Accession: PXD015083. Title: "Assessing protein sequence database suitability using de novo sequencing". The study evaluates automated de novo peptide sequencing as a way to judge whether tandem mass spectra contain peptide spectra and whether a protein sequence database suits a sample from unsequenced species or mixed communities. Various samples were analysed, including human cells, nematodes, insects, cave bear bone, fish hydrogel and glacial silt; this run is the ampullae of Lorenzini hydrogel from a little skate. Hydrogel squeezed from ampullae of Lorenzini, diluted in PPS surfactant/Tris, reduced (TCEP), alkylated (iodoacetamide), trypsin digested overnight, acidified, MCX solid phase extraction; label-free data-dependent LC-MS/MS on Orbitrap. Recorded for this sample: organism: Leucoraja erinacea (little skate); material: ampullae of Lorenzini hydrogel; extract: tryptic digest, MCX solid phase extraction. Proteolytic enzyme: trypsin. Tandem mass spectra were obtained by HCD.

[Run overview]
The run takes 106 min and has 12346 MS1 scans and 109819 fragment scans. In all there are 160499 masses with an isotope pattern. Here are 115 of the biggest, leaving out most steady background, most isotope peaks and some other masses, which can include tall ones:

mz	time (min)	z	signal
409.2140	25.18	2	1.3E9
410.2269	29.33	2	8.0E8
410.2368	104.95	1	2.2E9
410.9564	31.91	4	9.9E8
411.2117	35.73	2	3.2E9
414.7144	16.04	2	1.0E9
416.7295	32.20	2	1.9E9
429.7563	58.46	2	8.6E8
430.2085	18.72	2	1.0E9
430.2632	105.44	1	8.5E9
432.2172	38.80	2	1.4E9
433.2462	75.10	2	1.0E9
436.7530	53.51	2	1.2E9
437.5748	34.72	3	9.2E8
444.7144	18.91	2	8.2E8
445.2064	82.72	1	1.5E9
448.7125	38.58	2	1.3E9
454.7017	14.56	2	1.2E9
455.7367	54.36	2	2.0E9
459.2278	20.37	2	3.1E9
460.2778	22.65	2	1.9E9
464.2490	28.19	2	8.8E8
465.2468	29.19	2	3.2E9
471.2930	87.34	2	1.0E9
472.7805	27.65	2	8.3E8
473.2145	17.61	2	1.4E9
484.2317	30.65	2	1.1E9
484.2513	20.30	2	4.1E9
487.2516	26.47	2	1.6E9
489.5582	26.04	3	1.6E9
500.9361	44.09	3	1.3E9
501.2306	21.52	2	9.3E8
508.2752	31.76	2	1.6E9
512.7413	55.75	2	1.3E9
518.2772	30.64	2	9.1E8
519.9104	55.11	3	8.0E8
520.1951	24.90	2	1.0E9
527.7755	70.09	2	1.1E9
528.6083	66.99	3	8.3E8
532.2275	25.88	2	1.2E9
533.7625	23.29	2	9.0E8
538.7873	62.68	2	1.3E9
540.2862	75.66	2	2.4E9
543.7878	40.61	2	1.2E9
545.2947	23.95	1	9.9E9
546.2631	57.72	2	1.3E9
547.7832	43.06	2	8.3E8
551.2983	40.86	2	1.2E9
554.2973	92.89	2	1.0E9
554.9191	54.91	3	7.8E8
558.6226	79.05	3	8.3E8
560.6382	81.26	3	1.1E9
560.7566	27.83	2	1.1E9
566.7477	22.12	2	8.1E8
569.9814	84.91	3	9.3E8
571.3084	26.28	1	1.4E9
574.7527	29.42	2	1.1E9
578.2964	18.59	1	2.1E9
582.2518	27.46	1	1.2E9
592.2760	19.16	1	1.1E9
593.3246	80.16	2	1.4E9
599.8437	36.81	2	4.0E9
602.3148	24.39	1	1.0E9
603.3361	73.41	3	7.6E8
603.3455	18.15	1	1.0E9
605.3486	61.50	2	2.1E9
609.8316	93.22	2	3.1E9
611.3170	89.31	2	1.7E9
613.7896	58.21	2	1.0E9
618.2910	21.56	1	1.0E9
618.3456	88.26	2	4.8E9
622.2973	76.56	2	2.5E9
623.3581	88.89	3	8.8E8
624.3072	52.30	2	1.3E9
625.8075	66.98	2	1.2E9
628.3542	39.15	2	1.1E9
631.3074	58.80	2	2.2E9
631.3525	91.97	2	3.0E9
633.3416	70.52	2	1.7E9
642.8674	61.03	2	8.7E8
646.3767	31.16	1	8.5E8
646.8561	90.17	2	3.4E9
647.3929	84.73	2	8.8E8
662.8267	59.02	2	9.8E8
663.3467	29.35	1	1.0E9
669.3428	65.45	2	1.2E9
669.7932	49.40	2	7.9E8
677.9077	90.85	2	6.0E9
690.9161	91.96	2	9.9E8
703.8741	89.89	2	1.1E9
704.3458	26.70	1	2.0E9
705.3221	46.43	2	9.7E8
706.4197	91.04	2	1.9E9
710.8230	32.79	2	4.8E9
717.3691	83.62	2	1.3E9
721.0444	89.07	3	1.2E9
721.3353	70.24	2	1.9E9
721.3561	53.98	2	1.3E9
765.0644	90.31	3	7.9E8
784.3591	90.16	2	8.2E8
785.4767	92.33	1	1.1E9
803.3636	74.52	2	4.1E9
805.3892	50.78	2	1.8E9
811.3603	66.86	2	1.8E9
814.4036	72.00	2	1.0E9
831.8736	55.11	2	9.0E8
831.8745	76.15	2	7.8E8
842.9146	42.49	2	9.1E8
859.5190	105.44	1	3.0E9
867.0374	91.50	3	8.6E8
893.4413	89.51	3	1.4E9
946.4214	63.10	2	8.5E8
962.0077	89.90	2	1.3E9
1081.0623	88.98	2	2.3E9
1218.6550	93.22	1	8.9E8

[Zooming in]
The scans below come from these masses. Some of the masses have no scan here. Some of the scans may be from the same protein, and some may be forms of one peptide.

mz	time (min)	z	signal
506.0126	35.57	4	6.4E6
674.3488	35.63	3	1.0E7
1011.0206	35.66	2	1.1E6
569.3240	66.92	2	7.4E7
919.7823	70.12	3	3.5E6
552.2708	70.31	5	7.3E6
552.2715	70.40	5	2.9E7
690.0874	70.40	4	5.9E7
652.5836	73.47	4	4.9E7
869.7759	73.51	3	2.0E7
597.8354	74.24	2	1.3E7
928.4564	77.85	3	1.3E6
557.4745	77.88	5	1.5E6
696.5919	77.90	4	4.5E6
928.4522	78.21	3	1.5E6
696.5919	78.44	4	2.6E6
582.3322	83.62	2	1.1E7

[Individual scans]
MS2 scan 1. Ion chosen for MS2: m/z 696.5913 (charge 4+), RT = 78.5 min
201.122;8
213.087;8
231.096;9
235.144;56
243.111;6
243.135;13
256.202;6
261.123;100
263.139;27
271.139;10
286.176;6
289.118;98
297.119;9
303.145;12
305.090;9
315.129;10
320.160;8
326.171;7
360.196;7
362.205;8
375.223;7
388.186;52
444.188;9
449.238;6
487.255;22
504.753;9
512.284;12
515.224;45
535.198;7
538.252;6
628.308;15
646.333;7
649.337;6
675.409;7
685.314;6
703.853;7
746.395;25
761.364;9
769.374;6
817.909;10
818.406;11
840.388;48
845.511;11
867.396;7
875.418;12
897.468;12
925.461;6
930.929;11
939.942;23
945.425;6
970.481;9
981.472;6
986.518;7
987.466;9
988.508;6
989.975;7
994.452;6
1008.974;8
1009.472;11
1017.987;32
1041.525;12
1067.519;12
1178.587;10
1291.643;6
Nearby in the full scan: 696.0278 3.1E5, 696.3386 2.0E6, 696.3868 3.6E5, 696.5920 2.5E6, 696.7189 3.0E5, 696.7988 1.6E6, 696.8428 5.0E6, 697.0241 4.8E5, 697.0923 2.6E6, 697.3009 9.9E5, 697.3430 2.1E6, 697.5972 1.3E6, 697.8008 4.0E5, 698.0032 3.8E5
Rank 1: [Delta:H(2)C(2)]-DFVVYVGVEDLDDLHASHPHHVEK, medium
From: Haptoglobin (J7FHC4, Leucoraja erinaceus), if the peptide is right
Assigned peaks:
m/z 375.223: y3
m/z 512.284: y4
m/z 649.337: y5
m/z 746.395: y6
m/z 970.481: y8
m/z 1041.525: y9
m/z 1178.587: y10
m/z 646.333: y11++
m/z 703.853: y12++
m/z 761.364: y13++
m/z 817.909: y14++
m/z 875.418: y15++
m/z 939.942: y16++
m/z 1017.987: y18++
m/z 1067.519: y19++
m/z 289.118: b2
m/z 388.186: b3
m/z 487.255: b4
m/z 930.929: y16-H2O++
m/z 1008.974: y18-H2O++
m/z 1009.472: y18-NH3++
m/z 261.123: a2
m/z 360.196: a3
m/z 235.144: int. VY-CO
m/z 263.139: int. VY
m/z 320.160: int. YVG
m/z 362.205: int. VVY
m/z 818.406: y14++ M+1

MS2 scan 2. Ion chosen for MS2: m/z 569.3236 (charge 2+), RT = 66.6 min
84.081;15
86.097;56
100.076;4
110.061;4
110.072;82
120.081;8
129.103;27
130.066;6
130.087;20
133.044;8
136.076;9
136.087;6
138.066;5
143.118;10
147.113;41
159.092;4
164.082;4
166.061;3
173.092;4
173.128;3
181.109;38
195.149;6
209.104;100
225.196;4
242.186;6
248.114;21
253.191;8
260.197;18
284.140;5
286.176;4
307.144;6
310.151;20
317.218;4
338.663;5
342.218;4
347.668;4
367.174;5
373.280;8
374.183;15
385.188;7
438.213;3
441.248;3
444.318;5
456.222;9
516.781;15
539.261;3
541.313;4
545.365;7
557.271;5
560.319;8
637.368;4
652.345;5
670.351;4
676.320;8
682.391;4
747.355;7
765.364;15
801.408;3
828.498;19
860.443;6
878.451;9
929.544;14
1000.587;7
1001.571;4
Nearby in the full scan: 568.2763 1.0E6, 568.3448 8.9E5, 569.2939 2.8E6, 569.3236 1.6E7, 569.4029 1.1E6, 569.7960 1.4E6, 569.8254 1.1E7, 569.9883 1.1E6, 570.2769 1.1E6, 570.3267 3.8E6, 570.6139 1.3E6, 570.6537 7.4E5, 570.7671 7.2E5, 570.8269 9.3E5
Rank 1: HATPWTALLK, high
From: Haptoglobin (J7FHC4, Leucoraja erinaceus)
Assigned peaks:
m/z 147.113: y1
m/z 260.197: y2
m/z 373.280: y3
m/z 444.318: y4
m/z 545.365: y5
m/z 828.498: y7
m/z 929.544: y8
m/z 1000.587: y9
m/z 209.104: b2
m/z 310.151: b3
m/z 347.668: b6++
m/z 765.364: b7
m/z 878.451: b8
m/z 129.103: y1-H2O
m/z 130.087: y1-NH3
m/z 242.186: y2-H2O
m/z 676.320: b6-H2O
m/z 338.663: b6-H2O++
m/z 747.355: b7-H2O
m/z 374.183: b7-H2O++
m/z 860.443: b8-H2O
m/z 181.109: a2
m/z 560.319: prec-H2O++
m/z 173.092: int. AT
m/z 284.140: int. PW
m/z 286.176: int. TAL
m/z 367.174: int. TPW-H2O
m/z 385.188: int. TPW
m/z 456.222: int. ATPW
m/z 682.391: int. PWTALL
m/z 84.081: imm(K-NH3)
m/z 86.097: imm(L/I)
m/z 110.072: imm(H)
m/z 159.092: imm(W)

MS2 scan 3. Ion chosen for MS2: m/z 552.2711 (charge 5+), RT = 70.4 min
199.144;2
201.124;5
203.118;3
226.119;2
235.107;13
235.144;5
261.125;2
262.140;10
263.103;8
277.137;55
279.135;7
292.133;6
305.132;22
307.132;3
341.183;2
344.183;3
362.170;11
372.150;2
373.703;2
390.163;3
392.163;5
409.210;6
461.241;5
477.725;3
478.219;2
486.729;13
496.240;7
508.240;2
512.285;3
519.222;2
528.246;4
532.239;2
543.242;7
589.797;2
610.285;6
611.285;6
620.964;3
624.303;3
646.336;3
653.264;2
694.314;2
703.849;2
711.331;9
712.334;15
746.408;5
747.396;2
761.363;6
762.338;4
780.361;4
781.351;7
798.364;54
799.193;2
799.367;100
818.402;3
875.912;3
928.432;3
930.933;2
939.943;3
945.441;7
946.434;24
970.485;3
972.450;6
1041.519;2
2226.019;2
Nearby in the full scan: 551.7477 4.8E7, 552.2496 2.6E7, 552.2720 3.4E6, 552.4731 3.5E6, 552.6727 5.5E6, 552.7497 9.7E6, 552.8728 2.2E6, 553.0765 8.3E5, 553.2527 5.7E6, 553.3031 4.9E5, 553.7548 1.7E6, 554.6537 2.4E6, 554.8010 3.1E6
Rank 1: DFVVYVGVEDLDDLHASHPHHVEK, fairly high
From: Haptoglobin (J7FHC4, Leucoraja erinaceus)
Assigned peaks:
m/z 512.285: y4
m/z 373.703: y6++
m/z 970.485: y8
m/z 1041.519: y9
m/z 589.797: y10++
m/z 646.336: y11++
m/z 703.849: y12++
m/z 761.363: y13++
m/z 939.943: y16++
m/z 263.103: b2
m/z 362.170: b3
m/z 461.241: b4
m/z 624.303: b5
m/z 930.933: y16-H2O++
m/z 235.107: a2

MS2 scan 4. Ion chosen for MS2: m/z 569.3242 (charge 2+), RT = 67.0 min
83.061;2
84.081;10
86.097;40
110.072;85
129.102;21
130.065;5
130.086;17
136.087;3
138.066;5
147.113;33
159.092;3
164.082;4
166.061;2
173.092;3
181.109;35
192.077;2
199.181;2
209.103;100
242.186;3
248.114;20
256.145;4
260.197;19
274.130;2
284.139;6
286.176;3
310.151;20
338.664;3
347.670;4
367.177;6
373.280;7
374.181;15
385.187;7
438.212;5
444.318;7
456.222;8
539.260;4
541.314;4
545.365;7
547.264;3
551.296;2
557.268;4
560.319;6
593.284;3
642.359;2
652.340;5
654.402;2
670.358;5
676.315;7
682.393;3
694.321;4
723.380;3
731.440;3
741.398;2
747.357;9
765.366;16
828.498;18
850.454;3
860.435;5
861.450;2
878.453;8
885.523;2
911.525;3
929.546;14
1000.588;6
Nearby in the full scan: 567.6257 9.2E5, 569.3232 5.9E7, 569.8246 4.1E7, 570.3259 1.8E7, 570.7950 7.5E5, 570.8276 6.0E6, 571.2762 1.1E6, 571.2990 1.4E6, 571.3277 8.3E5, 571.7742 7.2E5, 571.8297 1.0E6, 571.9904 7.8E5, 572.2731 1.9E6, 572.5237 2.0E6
The same precursor as scan 2 and at about the same time. Shared peaks include scan 2's y1, y2, y3, y4, y5, y7, y8 and y9.
Rank 1: HATPWTALLK, high
From: Haptoglobin (J7FHC4, Leucoraja erinaceus)
Assigned peaks:
m/z 147.113: y1
m/z 260.197: y2
m/z 373.280: y3
m/z 444.318: y4
m/z 545.365: y5
m/z 731.440: y6
m/z 828.498: y7
m/z 929.546: y8
m/z 1000.588: y9
m/z 209.103: b2
m/z 310.151: b3
m/z 593.284: b5
m/z 347.670: b6++
m/z 765.366: b7
m/z 878.453: b8
m/z 129.102: y1-H2O
m/z 130.086: y1-NH3
m/z 242.186: y2-H2O
m/z 911.525: y8-H2O
m/z 676.315: b6-H2O
m/z 338.664: b6-H2O++
m/z 747.357: b7-H2O
m/z 374.181: b7-H2O++
m/z 860.435: b8-H2O
m/z 181.109: a2
m/z 850.454: a8
m/z 560.319: prec-H2O++
m/z 173.092: int. AT
m/z 256.145: int. PW-CO
m/z 284.139: int. PW
m/z 286.176: int. TAL
m/z 367.177: int. TPW-H2O
m/z 385.187: int. TPW
m/z 456.222: int. ATPW
m/z 682.393: int. PWTALL
m/z 84.081: imm(K-NH3)
m/z 86.097: imm(L/I)
m/z 110.072: imm(H)
m/z 159.092: imm(W)

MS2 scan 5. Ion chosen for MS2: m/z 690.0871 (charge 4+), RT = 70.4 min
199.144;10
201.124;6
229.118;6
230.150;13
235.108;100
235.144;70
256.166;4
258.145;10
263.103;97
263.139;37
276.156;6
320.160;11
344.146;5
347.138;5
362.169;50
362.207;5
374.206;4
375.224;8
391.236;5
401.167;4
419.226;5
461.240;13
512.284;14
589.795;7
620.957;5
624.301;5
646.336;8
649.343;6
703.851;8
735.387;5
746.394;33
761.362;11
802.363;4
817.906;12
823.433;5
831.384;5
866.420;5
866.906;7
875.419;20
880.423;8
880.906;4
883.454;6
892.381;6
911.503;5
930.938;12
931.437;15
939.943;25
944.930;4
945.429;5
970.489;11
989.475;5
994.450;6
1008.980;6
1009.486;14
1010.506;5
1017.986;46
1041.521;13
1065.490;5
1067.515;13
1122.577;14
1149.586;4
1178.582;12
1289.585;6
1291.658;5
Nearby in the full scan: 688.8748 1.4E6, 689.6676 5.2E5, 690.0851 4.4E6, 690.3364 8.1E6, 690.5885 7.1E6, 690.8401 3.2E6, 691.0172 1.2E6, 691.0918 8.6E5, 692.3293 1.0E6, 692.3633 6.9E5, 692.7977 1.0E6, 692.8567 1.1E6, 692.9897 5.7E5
Same neutral mass as scan 3, at another charge and at about the same time. Shared peaks include that scan's y4, y8, y9, y10++, y11++, y12++, y13++ and y16++.
Rank 1: DFVVYVGVEDLDDLHASHPHHVEK, high
From: Haptoglobin (J7FHC4, Leucoraja erinaceus)
Assigned peaks:
m/z 276.156: y2
m/z 375.224: y3
m/z 512.284: y4
m/z 649.343: y5
m/z 746.394: y6
m/z 883.454: y7
m/z 970.489: y8
m/z 1041.521: y9
m/z 1178.582: y10
m/z 589.795: y10++
m/z 1291.658: y11
m/z 646.336: y11++
m/z 703.851: y12++
m/z 761.362: y13++
m/z 817.906: y14++
m/z 875.419: y15++
m/z 939.943: y16++
m/z 989.475: y17++
m/z 1017.986: y18++
m/z 1067.515: y19++
m/z 263.103: b2
m/z 362.169: b3
m/z 461.240: b4
m/z 624.301: b5
m/z 258.145: y2-H2O
m/z 866.420: y7-NH3
m/z 866.906: y15-NH3++
m/z 930.938: y16-H2O++
m/z 1008.980: y18-H2O++
m/z 235.108: a2
m/z 199.144: int. VV
m/z 201.124: int. VE-CO
m/z 229.118: int. VE
m/z 235.144: int. VY-CO
m/z 256.166: int. VGV
m/z 263.139: int. VY
m/z 320.160: int. YVG
m/z 344.146: int. VED
m/z 362.207: int. VVY
m/z 401.167: int. GVED
m/z 419.226: int. VYVG
m/z 931.437: y16-H2O++ M+1

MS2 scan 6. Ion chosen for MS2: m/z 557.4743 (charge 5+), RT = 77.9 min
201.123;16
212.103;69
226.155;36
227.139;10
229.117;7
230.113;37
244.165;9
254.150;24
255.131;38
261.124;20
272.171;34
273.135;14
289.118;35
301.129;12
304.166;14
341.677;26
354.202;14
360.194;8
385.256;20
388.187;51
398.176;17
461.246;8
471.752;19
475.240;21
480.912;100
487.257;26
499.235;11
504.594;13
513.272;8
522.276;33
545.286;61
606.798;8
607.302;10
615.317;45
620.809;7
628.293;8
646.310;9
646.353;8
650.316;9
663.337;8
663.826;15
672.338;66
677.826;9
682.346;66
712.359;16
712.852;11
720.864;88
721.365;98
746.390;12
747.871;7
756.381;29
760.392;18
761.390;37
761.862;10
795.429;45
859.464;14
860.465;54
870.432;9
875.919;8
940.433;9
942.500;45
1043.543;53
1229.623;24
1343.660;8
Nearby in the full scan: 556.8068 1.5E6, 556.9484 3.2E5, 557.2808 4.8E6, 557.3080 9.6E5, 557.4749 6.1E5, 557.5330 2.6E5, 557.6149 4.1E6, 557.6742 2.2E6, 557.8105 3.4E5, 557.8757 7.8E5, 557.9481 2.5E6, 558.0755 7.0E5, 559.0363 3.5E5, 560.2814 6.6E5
Rank 1: [Delta:H(2)C(2)]-DFVVYVGVEDLDDLHASHPHHVEK, very low
From: Haptoglobin (J7FHC4, Leucoraja erinaceus), if the peptide is right
Assigned peaks:
m/z 746.390: y6
m/z 289.118: b2
m/z 388.187: b3
m/z 487.257: b4
m/z 650.316: b5
m/z 261.124: a2
m/z 360.194: a3

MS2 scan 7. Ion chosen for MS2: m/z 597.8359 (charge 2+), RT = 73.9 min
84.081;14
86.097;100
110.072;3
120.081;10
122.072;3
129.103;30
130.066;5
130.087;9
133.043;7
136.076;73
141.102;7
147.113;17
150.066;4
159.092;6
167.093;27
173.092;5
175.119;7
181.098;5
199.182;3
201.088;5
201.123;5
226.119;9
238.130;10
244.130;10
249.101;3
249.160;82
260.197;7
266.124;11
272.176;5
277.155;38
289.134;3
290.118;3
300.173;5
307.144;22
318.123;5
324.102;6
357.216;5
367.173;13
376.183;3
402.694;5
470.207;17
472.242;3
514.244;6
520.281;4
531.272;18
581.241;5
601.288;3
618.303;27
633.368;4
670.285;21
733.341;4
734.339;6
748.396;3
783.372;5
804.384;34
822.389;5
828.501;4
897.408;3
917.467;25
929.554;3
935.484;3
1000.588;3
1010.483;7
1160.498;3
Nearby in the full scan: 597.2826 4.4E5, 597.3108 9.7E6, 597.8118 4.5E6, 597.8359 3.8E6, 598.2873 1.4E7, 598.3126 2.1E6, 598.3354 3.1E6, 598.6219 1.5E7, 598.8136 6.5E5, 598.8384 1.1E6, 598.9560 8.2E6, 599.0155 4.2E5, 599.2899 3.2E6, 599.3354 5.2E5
Relative to scan 4, the neutral mass is about 57.02 Da heavier. The peaks in common include that scan's y1, y2, y7, y8 and y9. Moved by the same mass, divided by the ion's charge: that scan's b2 to 266.124, b3 to 367.173, b6++ to 376.183, b7 to 822.389, b8 to 935.484.
Rank 1: [Carbamidomethyl]-HATPWTALLK, fairly high
From: Haptoglobin (J7FHC4, Leucoraja erinaceus)
Assigned peaks:
m/z 147.113: y1
m/z 260.197: y2
m/z 828.501: y7
m/z 929.554: y8
m/z 1000.588: y9
m/z 266.124: b2
m/z 367.173: b3
m/z 376.183: b6++
m/z 822.389: b7
m/z 935.484: b8
m/z 129.103: y1-H2O
m/z 130.087: y1-NH3
m/z 357.216: y6-H2O++
m/z 733.341: b6-H2O
m/z 804.384: b7-H2O
m/z 402.694: b7-H2O++
m/z 917.467: b8-H2O
m/z 167.093: a1
m/z 238.130: a2
m/z 84.081: imm(K-NH3)
m/z 86.097: imm(L/I)
m/z 110.072: imm(H)
m/z 159.092: imm(W)

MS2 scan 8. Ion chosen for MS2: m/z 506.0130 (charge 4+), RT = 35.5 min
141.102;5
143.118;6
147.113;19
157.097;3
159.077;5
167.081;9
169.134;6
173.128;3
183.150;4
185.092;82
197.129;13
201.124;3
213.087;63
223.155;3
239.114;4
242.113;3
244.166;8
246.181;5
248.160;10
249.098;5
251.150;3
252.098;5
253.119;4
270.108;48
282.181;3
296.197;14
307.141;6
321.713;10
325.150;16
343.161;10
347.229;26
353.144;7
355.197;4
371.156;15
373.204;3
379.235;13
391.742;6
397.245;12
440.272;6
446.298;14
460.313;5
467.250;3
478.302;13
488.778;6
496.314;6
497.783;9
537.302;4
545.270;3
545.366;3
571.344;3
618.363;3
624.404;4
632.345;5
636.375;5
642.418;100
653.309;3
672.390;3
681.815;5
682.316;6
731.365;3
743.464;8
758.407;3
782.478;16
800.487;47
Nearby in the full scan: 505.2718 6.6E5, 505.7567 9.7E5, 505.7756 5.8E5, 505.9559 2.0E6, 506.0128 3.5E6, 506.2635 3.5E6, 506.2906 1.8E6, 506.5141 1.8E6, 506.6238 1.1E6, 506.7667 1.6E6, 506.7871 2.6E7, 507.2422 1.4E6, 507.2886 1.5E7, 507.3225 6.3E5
Rank 1: AVTHLDSVHETDGAQLVTK, fairly high
From: Haptoglobin (J7FHC4, Leucoraja erinaceus)
Assigned peaks:
m/z 147.113: y1
m/z 248.160: y2
m/z 347.229: y3
m/z 460.313: y4
m/z 545.270: b10++
m/z 653.309: b12++
m/z 681.815: b13++
m/z 571.344: y5-NH3
m/z 143.118: a2
m/z 244.166: a3
m/z 682.316: b13++ M+1

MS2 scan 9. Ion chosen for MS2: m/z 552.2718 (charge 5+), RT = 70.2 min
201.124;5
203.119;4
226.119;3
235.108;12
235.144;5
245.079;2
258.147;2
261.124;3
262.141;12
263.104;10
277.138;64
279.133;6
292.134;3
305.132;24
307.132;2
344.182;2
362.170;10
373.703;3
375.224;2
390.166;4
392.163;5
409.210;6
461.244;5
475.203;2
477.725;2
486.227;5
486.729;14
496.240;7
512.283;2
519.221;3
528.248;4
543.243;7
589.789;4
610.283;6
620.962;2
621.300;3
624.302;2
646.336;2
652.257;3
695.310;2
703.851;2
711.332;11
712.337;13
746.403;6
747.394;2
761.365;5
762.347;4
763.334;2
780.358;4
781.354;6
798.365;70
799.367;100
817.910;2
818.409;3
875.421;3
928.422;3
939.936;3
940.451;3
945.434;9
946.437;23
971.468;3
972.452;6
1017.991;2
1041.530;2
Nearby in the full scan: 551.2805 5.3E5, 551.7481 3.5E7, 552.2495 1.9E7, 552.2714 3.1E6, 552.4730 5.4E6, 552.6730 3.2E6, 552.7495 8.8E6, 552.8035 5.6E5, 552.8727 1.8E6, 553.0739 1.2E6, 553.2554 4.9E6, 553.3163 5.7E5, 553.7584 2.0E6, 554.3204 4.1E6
The same neutral mass as scan 5, in a different charge state and at about the same time. Shared peaks include scan 5's y10++, y11++, y12++, y13++, y14++, y15++, y16++ and y18++.
Rank 1: DFVVYVGVEDLDDLHASHPHHVEK, fairly high
From: Haptoglobin (J7FHC4, Leucoraja erinaceus)
Assigned peaks:
m/z 375.224: y3
m/z 512.283: y4
m/z 746.403: y6
m/z 373.703: y6++
m/z 1041.530: y9
m/z 589.789: y10++
m/z 646.336: y11++
m/z 703.851: y12++
m/z 761.365: y13++
m/z 817.910: y14++
m/z 875.421: y15++
m/z 939.936: y16++
m/z 1017.991: y18++
m/z 263.104: b2
m/z 362.170: b3
m/z 461.244: b4
m/z 624.302: b5
m/z 258.147: y2-H2O
m/z 235.108: a2
m/z 818.409: y14++ M+1

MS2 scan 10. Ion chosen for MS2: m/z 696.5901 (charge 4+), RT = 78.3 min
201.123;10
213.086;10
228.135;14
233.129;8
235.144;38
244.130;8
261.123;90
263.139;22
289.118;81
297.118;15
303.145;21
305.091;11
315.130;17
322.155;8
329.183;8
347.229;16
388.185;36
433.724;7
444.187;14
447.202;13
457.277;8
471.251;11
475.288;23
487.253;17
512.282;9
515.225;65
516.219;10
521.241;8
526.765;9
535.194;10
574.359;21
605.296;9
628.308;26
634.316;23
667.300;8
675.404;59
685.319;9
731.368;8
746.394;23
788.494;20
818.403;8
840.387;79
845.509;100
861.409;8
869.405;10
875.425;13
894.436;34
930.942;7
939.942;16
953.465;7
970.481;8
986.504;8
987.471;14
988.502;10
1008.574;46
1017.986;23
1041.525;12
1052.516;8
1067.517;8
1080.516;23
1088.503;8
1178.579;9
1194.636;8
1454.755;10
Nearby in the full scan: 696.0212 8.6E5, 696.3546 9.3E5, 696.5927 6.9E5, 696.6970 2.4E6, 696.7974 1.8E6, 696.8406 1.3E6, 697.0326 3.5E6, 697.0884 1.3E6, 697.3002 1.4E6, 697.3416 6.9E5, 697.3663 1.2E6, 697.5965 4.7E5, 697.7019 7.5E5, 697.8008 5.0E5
Relative to scan 9, this peptide measures about 26.01 Da heavier. Recurring here: that scan's y4, y6, y9, y15++, y16++ and y18++. Moved by the same mass: that scan's b2 to 289.118, b3 to 388.185, b4 to 487.253.
Rank 1: [Delta:H(2)C(2)]-DFVVYVGVEDLDDLHASHPHHVEK, medium
From: Haptoglobin (J7FHC4, Leucoraja erinaceus), if the peptide is right
Assigned peaks:
m/z 512.282: y4
m/z 746.394: y6
m/z 970.481: y8
m/z 1041.525: y9
m/z 1178.579: y10
m/z 875.425: y15++
m/z 939.942: y16++
m/z 1017.986: y18++
m/z 1067.517: y19++
m/z 289.118: b2
m/z 388.185: b3
m/z 487.253: b4
m/z 953.465: y8-NH3
m/z 930.942: y16-H2O++
m/z 731.368: b6-H2O
m/z 261.123: a2

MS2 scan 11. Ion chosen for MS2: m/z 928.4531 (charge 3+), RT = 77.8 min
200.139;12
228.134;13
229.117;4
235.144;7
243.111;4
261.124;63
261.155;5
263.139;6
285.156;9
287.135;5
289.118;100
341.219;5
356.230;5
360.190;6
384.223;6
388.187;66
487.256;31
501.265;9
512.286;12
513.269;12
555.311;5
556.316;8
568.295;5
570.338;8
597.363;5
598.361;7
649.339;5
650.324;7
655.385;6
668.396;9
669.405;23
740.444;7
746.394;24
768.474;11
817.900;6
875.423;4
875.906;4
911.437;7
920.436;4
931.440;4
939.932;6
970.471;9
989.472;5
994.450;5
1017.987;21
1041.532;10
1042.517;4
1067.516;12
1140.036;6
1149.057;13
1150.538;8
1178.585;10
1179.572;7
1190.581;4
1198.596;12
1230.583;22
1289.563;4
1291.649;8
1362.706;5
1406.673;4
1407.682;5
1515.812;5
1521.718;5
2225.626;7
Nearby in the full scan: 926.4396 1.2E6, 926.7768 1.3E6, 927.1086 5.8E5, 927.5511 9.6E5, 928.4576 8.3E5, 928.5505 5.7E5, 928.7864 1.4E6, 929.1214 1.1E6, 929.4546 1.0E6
Against scan 9, the neutral mass is about 26.01 Da heavier. The peaks in common include scan 9's y4, y6, y9, y14++, y15++, y16++ and y18++. Shifted by that mass: scan 9's b2 to 289.118, b3 to 388.187, b4 to 487.256, b5 to 650.324.
Rank 1: [Delta:H(2)C(2)]-DFVVYVGVEDLDDLHASHPHHVEK, fairly high
From: Haptoglobin (J7FHC4, Leucoraja erinaceus)
Assigned peaks:
m/z 512.286: y4
m/z 649.339: y5
m/z 746.394: y6
m/z 970.471: y8
m/z 1041.532: y9
m/z 1178.585: y10
m/z 1291.649: y11
m/z 1406.673: y12
m/z 1521.718: y13
m/z 817.900: y14++
m/z 875.423: y15++
m/z 939.932: y16++
m/z 989.472: y17++
m/z 1017.987: y18++
m/z 1067.516: y19++
m/z 1149.057: y20++
m/z 1198.596: y21++
m/z 289.118: b2
m/z 388.187: b3
m/z 487.256: b4
m/z 650.324: b5
m/z 931.440: y16-NH3++
m/z 1140.036: y20-H2O++
m/z 261.124: a2
m/z 360.190: a3
m/z 229.117: int. VE
m/z 235.144: int. VY-CO
m/z 263.139: int. VY
m/z 1407.682: y12 M+1

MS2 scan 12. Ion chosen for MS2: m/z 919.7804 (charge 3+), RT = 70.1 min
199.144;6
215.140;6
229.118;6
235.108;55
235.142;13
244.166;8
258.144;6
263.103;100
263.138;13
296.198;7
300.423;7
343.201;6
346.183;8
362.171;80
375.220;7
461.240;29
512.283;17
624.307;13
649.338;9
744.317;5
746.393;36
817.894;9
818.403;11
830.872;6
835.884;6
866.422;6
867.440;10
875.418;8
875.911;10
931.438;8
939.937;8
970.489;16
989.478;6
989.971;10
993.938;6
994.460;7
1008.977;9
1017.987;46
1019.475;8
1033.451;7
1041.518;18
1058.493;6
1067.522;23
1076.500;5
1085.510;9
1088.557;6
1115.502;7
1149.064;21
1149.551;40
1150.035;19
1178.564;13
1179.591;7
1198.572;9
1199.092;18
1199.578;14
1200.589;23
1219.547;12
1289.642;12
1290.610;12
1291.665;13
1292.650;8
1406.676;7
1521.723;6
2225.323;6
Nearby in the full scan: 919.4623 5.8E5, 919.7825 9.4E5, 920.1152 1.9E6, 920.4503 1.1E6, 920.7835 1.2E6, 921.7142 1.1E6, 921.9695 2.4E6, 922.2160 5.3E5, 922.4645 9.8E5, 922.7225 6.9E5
Same neutral mass as scan 5, at another charge and at about the same time. Shared peaks include that scan's y10, y11, y14++, y15++, y16++, y17++, y18++ and y19++.
Rank 1: DFVVYVGVEDLDDLHASHPHHVEK, high
From: Haptoglobin (J7FHC4, Leucoraja erinaceus)
Assigned peaks:
m/z 375.220: y3
m/z 512.283: y4
m/z 649.338: y5
m/z 746.393: y6
m/z 970.489: y8
m/z 1041.518: y9
m/z 1178.564: y10
m/z 1291.665: y11
m/z 1406.676: y12
m/z 1521.723: y13
m/z 817.894: y14++
m/z 875.418: y15++
m/z 939.937: y16++
m/z 989.478: y17++
m/z 1017.987: y18++
m/z 1067.522: y19++
m/z 1149.064: y20++
m/z 1198.572: y21++
m/z 263.103: b2
m/z 362.171: b3
m/z 461.240: b4
m/z 624.307: b5
m/z 258.144: y2-H2O
m/z 866.422: y7-NH3
m/z 931.438: y16-NH3++
m/z 1008.977: y18-H2O++
m/z 1058.493: y19-H2O++
m/z 235.108: a2
m/z 199.144: int. VV
m/z 229.118: int. VE
m/z 235.142: int. VY-CO
m/z 263.138: int. VY
m/z 989.971: y17++ M+1

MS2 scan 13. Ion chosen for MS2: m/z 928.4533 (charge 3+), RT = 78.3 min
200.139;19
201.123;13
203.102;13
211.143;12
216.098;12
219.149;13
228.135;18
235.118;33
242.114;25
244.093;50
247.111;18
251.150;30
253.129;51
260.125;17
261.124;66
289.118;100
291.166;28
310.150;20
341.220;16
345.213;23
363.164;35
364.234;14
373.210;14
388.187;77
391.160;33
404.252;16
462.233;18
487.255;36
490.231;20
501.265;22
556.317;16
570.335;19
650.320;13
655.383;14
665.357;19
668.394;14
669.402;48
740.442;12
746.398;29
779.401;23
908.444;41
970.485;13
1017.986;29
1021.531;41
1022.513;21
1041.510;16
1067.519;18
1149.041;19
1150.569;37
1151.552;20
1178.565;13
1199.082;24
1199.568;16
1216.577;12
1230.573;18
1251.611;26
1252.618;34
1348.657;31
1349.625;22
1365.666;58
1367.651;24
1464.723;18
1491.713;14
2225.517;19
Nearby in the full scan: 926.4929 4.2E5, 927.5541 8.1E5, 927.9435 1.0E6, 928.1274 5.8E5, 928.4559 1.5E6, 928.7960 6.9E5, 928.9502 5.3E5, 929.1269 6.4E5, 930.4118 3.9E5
Rank 1: [Delta:H(2)C(2)]-DFVVYVGVEDLDDLHASHPHHVEK, very low
From: Haptoglobin (J7FHC4, Leucoraja erinaceus), if the peptide is right
Assigned peaks:
m/z 746.398: y6
m/z 970.485: y8
m/z 1017.986: y18++
m/z 1067.519: y19++
m/z 1149.041: y20++
m/z 289.118: b2
m/z 388.187: b3
m/z 487.255: b4
m/z 650.320: b5
m/z 261.124: a2

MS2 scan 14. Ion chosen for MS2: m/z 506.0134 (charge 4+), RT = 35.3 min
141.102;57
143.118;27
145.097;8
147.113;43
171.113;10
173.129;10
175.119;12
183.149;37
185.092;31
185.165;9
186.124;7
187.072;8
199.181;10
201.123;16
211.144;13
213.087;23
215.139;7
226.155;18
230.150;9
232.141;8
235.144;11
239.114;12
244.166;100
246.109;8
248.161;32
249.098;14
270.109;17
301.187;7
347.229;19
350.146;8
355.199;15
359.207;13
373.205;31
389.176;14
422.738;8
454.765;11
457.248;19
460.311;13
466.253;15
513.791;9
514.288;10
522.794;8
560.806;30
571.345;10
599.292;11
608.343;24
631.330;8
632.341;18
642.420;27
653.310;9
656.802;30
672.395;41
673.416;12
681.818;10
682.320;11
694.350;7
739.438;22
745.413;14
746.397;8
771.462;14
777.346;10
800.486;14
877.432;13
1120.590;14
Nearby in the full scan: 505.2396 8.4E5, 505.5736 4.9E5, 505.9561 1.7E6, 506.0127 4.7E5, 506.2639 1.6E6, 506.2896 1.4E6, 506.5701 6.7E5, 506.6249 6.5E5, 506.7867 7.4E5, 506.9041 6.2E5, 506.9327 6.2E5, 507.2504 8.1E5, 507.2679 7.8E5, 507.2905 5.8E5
The same precursor as scan 8 and at about the same time. The peaks in common include that scan's b12++, b13++, y1, y2, y3 and y4.
Rank 1: AVTHLDSVHETDGAQLVTK, fairly high
From: Haptoglobin (J7FHC4, Leucoraja erinaceus)
Assigned peaks:
m/z 147.113: y1
m/z 248.161: y2
m/z 347.229: y3
m/z 460.311: y4
m/z 171.113: b2
m/z 653.310: b12++
m/z 681.818: b13++
m/z 230.150: y2-H2O
m/z 571.345: y5-NH3
m/z 143.118: a2
m/z 244.166: a3
m/z 682.320: b13++ M+1

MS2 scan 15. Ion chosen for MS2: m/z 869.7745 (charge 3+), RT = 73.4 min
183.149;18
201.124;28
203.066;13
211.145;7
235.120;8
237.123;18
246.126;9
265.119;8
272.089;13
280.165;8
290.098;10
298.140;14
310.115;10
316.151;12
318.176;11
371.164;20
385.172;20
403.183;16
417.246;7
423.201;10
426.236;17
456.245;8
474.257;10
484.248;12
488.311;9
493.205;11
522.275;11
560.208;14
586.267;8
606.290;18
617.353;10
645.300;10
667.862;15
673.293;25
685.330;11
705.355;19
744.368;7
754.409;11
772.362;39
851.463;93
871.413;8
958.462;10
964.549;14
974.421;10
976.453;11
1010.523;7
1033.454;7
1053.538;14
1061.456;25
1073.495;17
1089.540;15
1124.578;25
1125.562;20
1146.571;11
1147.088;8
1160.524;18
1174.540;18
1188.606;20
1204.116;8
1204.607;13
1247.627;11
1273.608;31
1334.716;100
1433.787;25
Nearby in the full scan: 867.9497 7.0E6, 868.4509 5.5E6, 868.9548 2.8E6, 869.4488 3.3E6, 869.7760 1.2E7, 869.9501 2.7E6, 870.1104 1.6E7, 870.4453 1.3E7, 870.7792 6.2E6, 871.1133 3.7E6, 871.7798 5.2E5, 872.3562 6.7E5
Rank 1: LSDSVSYGDHIVPIC[Carbamidomethyl]LPHEELVK, high
From: Haptoglobin (J7FHC4, Leucoraja erinaceus)
Assigned peaks:
m/z 488.311: y4
m/z 617.353: y5
m/z 754.409: y6
m/z 851.463: y7
m/z 426.236: y7++
m/z 964.549: y8
m/z 1124.578: y9
m/z 1334.716: y11
m/z 667.862: y11++
m/z 1433.787: y12
m/z 1053.538: y18++
m/z 1247.627: y22++
m/z 201.124: b2
m/z 316.151: b3
m/z 403.183: b4
m/z 1061.456: b10
m/z 1174.540: b11
m/z 1273.608: b12
m/z 298.140: b3-H2O
m/z 385.172: b4-H2O
m/z 1033.454: a10
m/z 183.149: int. PI-CO
m/z 203.066: int. SD
m/z 211.145: int. PI
m/z 235.120: int. PH
m/z 272.089: int. SDS-H2O
m/z 290.098: int. SDS
m/z 310.115: int. GDH
m/z 423.201: int. GDHI
m/z 493.205: int. PHEE
m/z 606.290: int. PHEEL
m/z 705.355: int. PHEELV

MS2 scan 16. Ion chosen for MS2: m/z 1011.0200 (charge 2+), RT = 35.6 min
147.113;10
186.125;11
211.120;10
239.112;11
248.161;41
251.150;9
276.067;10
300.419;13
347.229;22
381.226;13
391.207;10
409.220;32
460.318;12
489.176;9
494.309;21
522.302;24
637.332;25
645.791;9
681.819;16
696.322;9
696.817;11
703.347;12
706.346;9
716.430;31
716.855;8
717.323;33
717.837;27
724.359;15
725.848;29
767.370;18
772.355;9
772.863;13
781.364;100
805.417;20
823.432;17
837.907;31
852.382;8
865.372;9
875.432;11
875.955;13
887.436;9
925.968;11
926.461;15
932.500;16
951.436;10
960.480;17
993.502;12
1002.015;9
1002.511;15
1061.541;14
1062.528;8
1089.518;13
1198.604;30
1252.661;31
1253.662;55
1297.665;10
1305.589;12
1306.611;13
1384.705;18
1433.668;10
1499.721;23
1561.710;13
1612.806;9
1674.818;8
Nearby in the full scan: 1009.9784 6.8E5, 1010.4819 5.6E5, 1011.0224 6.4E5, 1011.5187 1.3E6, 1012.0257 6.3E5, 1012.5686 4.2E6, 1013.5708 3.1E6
Same neutral mass as scan 14, in a different charge state and at about the same time. Recurring here: that scan's b13++, y1, y2, y3 and y4.
Rank 1: AVTHLDSVHETDGAQLVTK, high
From: Haptoglobin (J7FHC4, Leucoraja erinaceus)
Assigned peaks:
m/z 147.113: y1
m/z 248.161: y2
m/z 347.229: y3
m/z 460.318: y4
m/z 716.430: y7
m/z 932.500: y9
m/z 1061.541: y10
m/z 1198.604: y11
m/z 1297.665: y12
m/z 1384.705: y13
m/z 1499.721: y14
m/z 1612.806: y15
m/z 875.432: y16++
m/z 925.968: y17++
m/z 409.220: b4
m/z 522.302: b5
m/z 637.332: b6
m/z 724.359: b7
m/z 823.432: b8
m/z 960.480: b9
m/z 1089.518: b10
m/z 1305.589: b12
m/z 681.819: b13++
m/z 1433.668: b14
m/z 717.323: b14++
m/z 1561.710: b15
m/z 781.364: b15++
m/z 1674.818: b16
m/z 837.907: b16++
m/z 887.436: b17++
m/z 391.207: b4-H2O
m/z 706.346: b7-H2O
m/z 805.417: b8-H2O
m/z 772.355: b15-H2O++
m/z 772.863: b15-NH3++
m/z 381.226: a4
m/z 494.309: a5
m/z 1002.015: prec-H2O++
m/z 1002.511: prec-NH3++
m/z 211.120: int. TH-CO
m/z 239.112: int. TH
m/z 251.150: int. HL

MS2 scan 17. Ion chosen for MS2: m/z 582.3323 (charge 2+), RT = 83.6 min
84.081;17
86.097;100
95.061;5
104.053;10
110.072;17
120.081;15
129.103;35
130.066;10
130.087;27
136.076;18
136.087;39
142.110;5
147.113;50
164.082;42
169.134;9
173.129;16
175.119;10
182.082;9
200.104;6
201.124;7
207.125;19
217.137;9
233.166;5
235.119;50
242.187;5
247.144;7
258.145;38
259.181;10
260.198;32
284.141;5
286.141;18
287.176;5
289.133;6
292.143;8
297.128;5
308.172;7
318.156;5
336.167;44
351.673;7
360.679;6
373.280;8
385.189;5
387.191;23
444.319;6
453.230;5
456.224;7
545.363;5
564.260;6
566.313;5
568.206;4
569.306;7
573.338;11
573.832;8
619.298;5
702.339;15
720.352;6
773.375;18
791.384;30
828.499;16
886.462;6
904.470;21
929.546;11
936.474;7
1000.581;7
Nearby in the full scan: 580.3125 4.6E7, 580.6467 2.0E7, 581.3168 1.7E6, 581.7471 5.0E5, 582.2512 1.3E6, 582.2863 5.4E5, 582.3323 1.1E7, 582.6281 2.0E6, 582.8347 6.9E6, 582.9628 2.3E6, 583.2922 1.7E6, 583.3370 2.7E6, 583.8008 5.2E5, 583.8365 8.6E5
Against scan 4, the neutral mass is about 26.02 Da heavier. Shared peaks include that scan's y1, y2, y3, y4, y5, y7, y8 and y9. Shifted by that mass, divided by the ion's charge: that scan's b2 to 235.119, b3 to 336.167, b5 to 619.298, b6++ to 360.679, b7 to 791.384.
Rank 1: [Delta:H(2)C(2)]-HATPWTALLK, medium
From: Haptoglobin (J7FHC4, Leucoraja erinaceus), if the peptide is right
Assigned peaks:
m/z 147.113: y1
m/z 260.198: y2
m/z 373.280: y3
m/z 444.319: y4
m/z 545.363: y5
m/z 828.499: y7
m/z 929.546: y8
m/z 1000.581: y9
m/z 164.082: b1
m/z 235.119: b2
m/z 336.167: b3
m/z 619.298: b5
m/z 720.352: b6
m/z 360.679: b6++
m/z 791.384: b7
m/z 904.470: b8
m/z 129.103: y1-H2O
m/z 130.087: y1-NH3
m/z 242.187: y2-H2O
m/z 318.156: b3-H2O
m/z 702.339: b6-H2O
m/z 351.673: b6-H2O++
m/z 773.375: b7-H2O
m/z 387.191: b7-H2O++
m/z 886.462: b8-H2O
m/z 136.087: a1
m/z 207.125: a2
m/z 308.172: a3
m/z 284.141: int. PW
m/z 385.189: int. TPW
m/z 456.224: int. ATPW
m/z 569.306: int. PWTAL
m/z 84.081: imm(K-NH3)
m/z 86.097: imm(L/I)
m/z 110.072: imm(H)

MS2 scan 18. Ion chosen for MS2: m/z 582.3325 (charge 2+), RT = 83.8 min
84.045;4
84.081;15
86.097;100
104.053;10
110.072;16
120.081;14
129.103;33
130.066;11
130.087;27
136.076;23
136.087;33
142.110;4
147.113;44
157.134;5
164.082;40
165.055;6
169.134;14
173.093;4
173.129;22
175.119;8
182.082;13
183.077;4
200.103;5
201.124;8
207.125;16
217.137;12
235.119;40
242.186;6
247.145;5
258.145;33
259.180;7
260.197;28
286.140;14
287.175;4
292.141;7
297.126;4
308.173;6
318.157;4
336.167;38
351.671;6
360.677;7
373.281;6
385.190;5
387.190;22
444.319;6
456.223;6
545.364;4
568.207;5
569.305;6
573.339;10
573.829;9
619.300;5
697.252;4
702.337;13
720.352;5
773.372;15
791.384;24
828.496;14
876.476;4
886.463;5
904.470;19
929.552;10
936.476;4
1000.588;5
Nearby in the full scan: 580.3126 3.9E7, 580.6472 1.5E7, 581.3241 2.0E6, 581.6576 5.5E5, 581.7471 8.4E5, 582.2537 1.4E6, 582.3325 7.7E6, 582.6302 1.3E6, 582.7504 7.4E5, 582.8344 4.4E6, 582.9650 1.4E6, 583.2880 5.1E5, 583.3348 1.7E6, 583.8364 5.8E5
Compared with scan 4, the neutral mass is about 26.02 Da heavier. The peaks in common include that scan's y1, y2, y3, y4, y5, y7, y8 and y9. Moved by the same mass, divided by the ion's charge: that scan's b2 to 235.119, b3 to 336.167, b5 to 619.300, b6++ to 360.677, b7 to 791.384.
Rank 1: [Delta:H(2)C(2)]-HATPWTALLK, medium
From: Haptoglobin (J7FHC4, Leucoraja erinaceus), if the peptide is right
Assigned peaks:
m/z 147.113: y1
m/z 260.197: y2
m/z 373.281: y3
m/z 444.319: y4
m/z 545.364: y5
m/z 828.496: y7
m/z 929.552: y8
m/z 1000.588: y9
m/z 164.082: b1
m/z 235.119: b2
m/z 336.167: b3
m/z 619.300: b5
m/z 720.352: b6
m/z 360.677: b6++
m/z 791.384: b7
m/z 904.470: b8
m/z 129.103: y1-H2O
m/z 130.087: y1-NH3
m/z 242.186: y2-H2O
m/z 318.157: b3-H2O
m/z 702.337: b6-H2O
m/z 351.671: b6-H2O++
m/z 773.372: b7-H2O
m/z 387.190: b7-H2O++
m/z 886.463: b8-H2O
m/z 136.087: a1
m/z 207.125: a2
m/z 308.173: a3
m/z 876.476: a8
m/z 173.093: int. AT
m/z 385.190: int. TPW
m/z 456.223: int. ATPW
m/z 569.305: int. PWTAL
m/z 84.081: imm(K-NH3)
m/z 86.097: imm(L/I)
m/z 110.072: imm(H)

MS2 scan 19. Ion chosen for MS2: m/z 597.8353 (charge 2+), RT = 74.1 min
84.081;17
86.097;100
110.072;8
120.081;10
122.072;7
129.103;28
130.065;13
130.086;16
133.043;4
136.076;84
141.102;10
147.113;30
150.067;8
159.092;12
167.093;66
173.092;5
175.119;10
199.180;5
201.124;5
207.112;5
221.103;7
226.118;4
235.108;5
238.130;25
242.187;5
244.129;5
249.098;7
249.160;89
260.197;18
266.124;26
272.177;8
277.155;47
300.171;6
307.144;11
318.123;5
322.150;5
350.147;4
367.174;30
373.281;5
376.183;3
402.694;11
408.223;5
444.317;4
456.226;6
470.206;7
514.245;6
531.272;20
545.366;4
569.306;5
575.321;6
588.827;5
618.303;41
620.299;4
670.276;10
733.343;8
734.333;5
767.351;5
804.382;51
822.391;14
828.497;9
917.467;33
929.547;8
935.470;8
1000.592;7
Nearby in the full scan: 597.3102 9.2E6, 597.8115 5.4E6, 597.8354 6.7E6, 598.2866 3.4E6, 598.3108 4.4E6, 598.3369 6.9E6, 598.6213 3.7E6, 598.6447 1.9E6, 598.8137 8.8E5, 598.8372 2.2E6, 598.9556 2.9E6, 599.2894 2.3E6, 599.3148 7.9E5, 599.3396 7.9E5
Same precursor as scan 7 and at about the same time. The peaks in common include scan 7's b6++, b7, b8, y1, y2, y7, y8 and y9.
Rank 1: [Carbamidomethyl]-HATPWTALLK, fairly high
From: Haptoglobin (J7FHC4, Leucoraja erinaceus)
Assigned peaks:
m/z 147.113: y1
m/z 260.197: y2
m/z 373.281: y3
m/z 444.317: y4
m/z 545.366: y5
m/z 828.497: y7
m/z 929.547: y8
m/z 1000.592: y9
m/z 266.124: b2
m/z 367.174: b3
m/z 376.183: b6++
m/z 822.391: b7
m/z 935.470: b8
m/z 129.103: y1-H2O
m/z 130.086: y1-NH3
m/z 242.187: y2-H2O
m/z 733.343: b6-H2O
m/z 804.382: b7-H2O
m/z 402.694: b7-H2O++
m/z 917.467: b8-H2O
m/z 167.093: a1
m/z 238.130: a2
m/z 588.827: prec-H2O++
m/z 173.092: int. AT
m/z 456.226: int. ATPW
m/z 569.306: int. PWTAL
m/z 84.081: imm(K-NH3)
m/z 86.097: imm(L/I)
m/z 110.072: imm(H)
m/z 159.092: imm(W)

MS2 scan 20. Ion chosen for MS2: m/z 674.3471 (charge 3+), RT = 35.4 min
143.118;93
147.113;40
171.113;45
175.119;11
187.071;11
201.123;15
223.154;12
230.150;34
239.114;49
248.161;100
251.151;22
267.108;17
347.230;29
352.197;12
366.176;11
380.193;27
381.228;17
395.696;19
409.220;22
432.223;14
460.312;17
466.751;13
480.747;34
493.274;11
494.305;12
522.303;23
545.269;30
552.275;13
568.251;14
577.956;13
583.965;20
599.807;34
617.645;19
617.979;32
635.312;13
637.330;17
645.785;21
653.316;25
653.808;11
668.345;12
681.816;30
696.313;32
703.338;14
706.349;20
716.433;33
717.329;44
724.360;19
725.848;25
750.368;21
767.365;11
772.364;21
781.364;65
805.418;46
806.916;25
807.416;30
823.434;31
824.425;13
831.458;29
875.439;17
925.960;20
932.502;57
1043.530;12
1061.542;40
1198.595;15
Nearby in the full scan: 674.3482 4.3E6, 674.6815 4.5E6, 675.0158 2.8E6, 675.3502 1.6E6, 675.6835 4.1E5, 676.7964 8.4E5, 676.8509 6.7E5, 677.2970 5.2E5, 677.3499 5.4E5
The same neutral mass as scan 8, in a different charge state and at about the same time. Recurring here: that scan's b10++, b13++, y1, y2, y3 and y4.
Rank 1: AVTHLDSVHETDGAQLVTK, high
From: Haptoglobin (J7FHC4, Leucoraja erinaceus)
Assigned peaks:
m/z 147.113: y1
m/z 248.161: y2
m/z 347.230: y3
m/z 460.312: y4
m/z 716.433: y7
m/z 831.458: y8
m/z 932.502: y9
m/z 466.751: y9++
m/z 1061.542: y10
m/z 1198.595: y11
m/z 599.807: y11++
m/z 750.368: y14++
m/z 806.916: y15++
m/z 875.439: y16++
m/z 583.965: y16+++
m/z 925.960: y17++
m/z 617.645: y17+++
m/z 171.113: b2
m/z 409.220: b4
m/z 522.303: b5
m/z 637.330: b6
m/z 724.360: b7
m/z 823.434: b8
m/z 480.747: b9++
m/z 545.269: b10++
m/z 681.816: b13++
m/z 717.329: b14++
m/z 781.364: b15++
m/z 230.150: y2-H2O
m/z 1043.530: y10-H2O
m/z 706.349: b7-H2O
m/z 805.418: b8-H2O
m/z 772.364: b15-H2O++
m/z 143.118: a2
m/z 494.305: a5
m/z 668.345: prec-H2O+++
m/z 201.123: int. VT
m/z 223.154: int. HL-CO
m/z 239.114: int. TH
m/z 251.151: int. HL
m/z 267.108: int. HE
m/z 352.197: int. THL
m/z 366.176: int. HLD
m/z 617.979: y17+++ M+1
m/z 807.416: y15++ M+1

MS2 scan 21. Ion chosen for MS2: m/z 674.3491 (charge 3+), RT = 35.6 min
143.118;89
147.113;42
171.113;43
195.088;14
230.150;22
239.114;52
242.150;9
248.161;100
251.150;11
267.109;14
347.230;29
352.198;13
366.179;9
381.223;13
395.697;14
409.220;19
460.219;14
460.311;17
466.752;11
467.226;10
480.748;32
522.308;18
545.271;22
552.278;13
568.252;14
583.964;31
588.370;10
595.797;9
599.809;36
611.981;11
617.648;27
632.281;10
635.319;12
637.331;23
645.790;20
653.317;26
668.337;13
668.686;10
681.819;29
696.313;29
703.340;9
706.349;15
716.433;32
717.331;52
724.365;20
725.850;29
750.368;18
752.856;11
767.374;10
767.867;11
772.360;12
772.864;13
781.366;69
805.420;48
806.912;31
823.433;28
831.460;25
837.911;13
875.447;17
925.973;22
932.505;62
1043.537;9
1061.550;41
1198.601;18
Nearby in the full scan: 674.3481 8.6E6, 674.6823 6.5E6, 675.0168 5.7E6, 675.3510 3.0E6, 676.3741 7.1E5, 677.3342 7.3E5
The same neutral mass as scan 16, in a different charge state and at about the same time. Recurring here: that scan's y3, y4, y7, y9, y10, y11, y16++ and y17++.
Rank 1: AVTHLDSVHETDGAQLVTK, high
From: Haptoglobin (J7FHC4, Leucoraja erinaceus)
Assigned peaks:
m/z 147.113: y1
m/z 248.161: y2
m/z 347.230: y3
m/z 460.311: y4
m/z 588.370: y5
m/z 716.433: y7
m/z 831.460: y8
m/z 932.505: y9
m/z 466.752: y9++
m/z 1061.550: y10
m/z 1198.601: y11
m/z 599.809: y11++
m/z 750.368: y14++
m/z 806.912: y15++
m/z 875.447: y16++
m/z 583.964: y16+++
m/z 925.973: y17++
m/z 617.648: y17+++
m/z 171.113: b2
m/z 409.220: b4
m/z 522.308: b5
m/z 637.331: b6
m/z 724.365: b7
m/z 823.433: b8
m/z 480.748: b9++
m/z 545.271: b10++
m/z 595.797: b11++
m/z 653.317: b12++
m/z 681.819: b13++
m/z 717.331: b14++
m/z 781.366: b15++
m/z 837.911: b16++
m/z 230.150: y2-H2O
m/z 1043.537: y10-H2O
m/z 706.349: b7-H2O
m/z 805.420: b8-H2O
m/z 772.360: b15-H2O++
m/z 772.864: b15-NH3++
m/z 143.118: a2
m/z 381.223: a4
m/z 668.337: prec-H2O+++
m/z 239.114: int. TH
m/z 242.150: int. QL
m/z 251.150: int. HL
m/z 267.109: int. HE
m/z 352.198: int. THL
m/z 366.179: int. HLD
m/z 467.226: int. THLD

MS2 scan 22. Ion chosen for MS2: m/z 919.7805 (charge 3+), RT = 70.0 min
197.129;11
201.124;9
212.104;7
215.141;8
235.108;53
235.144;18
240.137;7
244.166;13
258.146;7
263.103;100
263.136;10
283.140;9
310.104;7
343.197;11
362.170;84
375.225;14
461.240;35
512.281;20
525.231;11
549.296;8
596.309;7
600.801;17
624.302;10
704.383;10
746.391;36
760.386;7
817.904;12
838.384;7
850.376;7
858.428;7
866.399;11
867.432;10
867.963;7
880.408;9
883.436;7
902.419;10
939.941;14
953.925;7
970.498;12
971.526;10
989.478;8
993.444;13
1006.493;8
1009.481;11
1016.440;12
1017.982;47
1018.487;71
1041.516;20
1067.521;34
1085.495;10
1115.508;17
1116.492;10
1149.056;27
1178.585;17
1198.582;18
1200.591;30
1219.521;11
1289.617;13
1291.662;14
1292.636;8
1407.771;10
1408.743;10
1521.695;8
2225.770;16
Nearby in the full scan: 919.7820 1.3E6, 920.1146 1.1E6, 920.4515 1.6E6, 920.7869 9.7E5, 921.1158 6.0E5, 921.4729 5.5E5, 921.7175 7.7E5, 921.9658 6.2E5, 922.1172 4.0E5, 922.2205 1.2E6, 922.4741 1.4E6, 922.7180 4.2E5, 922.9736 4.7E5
Same precursor as scan 12 and at about the same time. The peaks in common include that scan's y13, y14++, y16++, y17++, y18++, y19++, y20++ and y21++.
Rank 1: DFVVYVGVEDLDDLHASHPHHVEK, high
From: Haptoglobin (J7FHC4, Leucoraja erinaceus)
Assigned peaks:
m/z 375.225: y3
m/z 512.281: y4
m/z 746.391: y6
m/z 883.436: y7
m/z 970.498: y8
m/z 1041.516: y9
m/z 1178.585: y10
m/z 1291.662: y11
m/z 1521.695: y13
m/z 817.904: y14++
m/z 939.941: y16++
m/z 989.478: y17++
m/z 1017.982: y18++
m/z 1067.521: y19++
m/z 1149.056: y20++
m/z 1198.582: y21++
m/z 263.103: b2
m/z 362.170: b3
m/z 461.240: b4
m/z 624.302: b5
m/z 258.146: y2-H2O
m/z 866.399: y15-H2O++
m/z 1009.481: y18-NH3++
m/z 235.108: a2
m/z 596.309: a5
m/z 1018.487: y18++ M+1

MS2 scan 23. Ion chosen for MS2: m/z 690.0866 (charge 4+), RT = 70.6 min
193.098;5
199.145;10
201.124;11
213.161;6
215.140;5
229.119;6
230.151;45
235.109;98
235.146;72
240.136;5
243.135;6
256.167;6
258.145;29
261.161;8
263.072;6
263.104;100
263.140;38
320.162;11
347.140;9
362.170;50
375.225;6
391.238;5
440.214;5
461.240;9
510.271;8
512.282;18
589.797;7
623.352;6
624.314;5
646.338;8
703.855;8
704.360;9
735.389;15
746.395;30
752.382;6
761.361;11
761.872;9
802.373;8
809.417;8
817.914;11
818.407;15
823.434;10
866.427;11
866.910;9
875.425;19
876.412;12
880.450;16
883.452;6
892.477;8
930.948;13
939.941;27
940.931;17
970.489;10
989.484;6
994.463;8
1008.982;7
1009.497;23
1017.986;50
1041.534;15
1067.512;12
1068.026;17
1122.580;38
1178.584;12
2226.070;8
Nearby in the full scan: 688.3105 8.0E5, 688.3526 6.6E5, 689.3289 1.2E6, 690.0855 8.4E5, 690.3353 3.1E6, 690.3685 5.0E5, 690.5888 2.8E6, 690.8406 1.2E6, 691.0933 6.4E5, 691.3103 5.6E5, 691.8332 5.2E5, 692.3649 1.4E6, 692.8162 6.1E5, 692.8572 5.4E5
Same neutral mass as scan 3, in a different charge state and at about the same time. The peaks in common include that scan's y4, y8, y9, y10++, y11++, y12++, y13++ and y16++.
Rank 1: DFVVYVGVEDLDDLHASHPHHVEK, high
From: Haptoglobin (J7FHC4, Leucoraja erinaceus)
Assigned peaks:
m/z 375.225: y3
m/z 512.282: y4
m/z 746.395: y6
m/z 883.452: y7
m/z 970.489: y8
m/z 1041.534: y9
m/z 1178.584: y10
m/z 589.797: y10++
m/z 646.338: y11++
m/z 703.855: y12++
m/z 761.361: y13++
m/z 817.914: y14++
m/z 875.425: y15++
m/z 939.941: y16++
m/z 989.484: y17++
m/z 1017.986: y18++
m/z 1067.512: y19++
m/z 263.104: b2
m/z 362.170: b3
m/z 461.240: b4
m/z 624.314: b5
m/z 258.145: y2-H2O
m/z 866.427: y7-NH3
m/z 866.910: y15-NH3++
m/z 930.948: y16-H2O++
m/z 1008.982: y18-H2O++
m/z 235.109: a2
m/z 199.145: int. VV
m/z 201.124: int. VE-CO
m/z 229.119: int. VE
m/z 235.146: int. VY-CO
m/z 256.167: int. VGV
m/z 263.140: int. VY
m/z 320.162: int. YVG
m/z 704.360: y12++ M+1

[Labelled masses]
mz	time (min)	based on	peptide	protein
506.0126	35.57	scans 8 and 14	AVTHLDSVHETDGAQLVTK	Haptoglobin (J7FHC4)
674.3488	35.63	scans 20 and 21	AVTHLDSVHETDGAQLVTK	Haptoglobin (J7FHC4)
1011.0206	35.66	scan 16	AVTHLDSVHETDGAQLVTK	Haptoglobin (J7FHC4)
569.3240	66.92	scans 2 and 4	HATPWTALLK	Haptoglobin (J7FHC4)
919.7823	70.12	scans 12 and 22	DFVVYVGVEDLDDLHASHPHHVEK	Haptoglobin (J7FHC4)
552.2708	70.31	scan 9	DFVVYVGVEDLDDLHASHPHHVEK	Haptoglobin (J7FHC4)
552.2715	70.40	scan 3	DFVVYVGVEDLDDLHASHPHHVEK	Haptoglobin (J7FHC4)
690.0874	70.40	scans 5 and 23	DFVVYVGVEDLDDLHASHPHHVEK	Haptoglobin (J7FHC4)
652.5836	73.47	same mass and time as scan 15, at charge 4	LSDSVSYGDHIVPIC[Carbamidomethyl]LPHEELVK	Haptoglobin (J7FHC4)
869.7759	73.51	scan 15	LSDSVSYGDHIVPIC[Carbamidomethyl]LPHEELVK	Haptoglobin (J7FHC4)
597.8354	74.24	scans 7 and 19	[Carbamidomethyl]-HATPWTALLK	Haptoglobin (J7FHC4)
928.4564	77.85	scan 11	[Delta:H(2)C(2)]-DFVVYVGVEDLDDLHASHPHHVEK	Haptoglobin (J7FHC4)
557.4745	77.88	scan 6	[Delta:H(2)C(2)]-DFVVYVGVEDLDDLHASHPHHVEK (only a guess)	Haptoglobin (J7FHC4), if the peptide is right
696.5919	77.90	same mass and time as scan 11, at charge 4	[Delta:H(2)C(2)]-DFVVYVGVEDLDDLHASHPHHVEK	Haptoglobin (J7FHC4)
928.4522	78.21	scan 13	[Delta:H(2)C(2)]-DFVVYVGVEDLDDLHASHPHHVEK (only a guess)	Haptoglobin (J7FHC4), if the peptide is right
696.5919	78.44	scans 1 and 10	[Delta:H(2)C(2)]-DFVVYVGVEDLDDLHASHPHHVEK (uncertain)	Haptoglobin (J7FHC4), if the peptide is right
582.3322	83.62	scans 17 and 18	[Delta:H(2)C(2)]-HATPWTALLK (uncertain)	Haptoglobin (J7FHC4), if the peptide is right

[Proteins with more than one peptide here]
- Scans 2, 3, 4, 5, 7, 8, 9, 11, 12, 14, 15, 16, 19, 20, 21, 22 and 23: 4 peptides of Haptoglobin (J7FHC4, Leucoraja erinaceus). These scans cover residues 166-194, 229-252 and 276-298 of its 417 residues. Scans 1, 6, 10, 13, 17 and 18 may belong here too.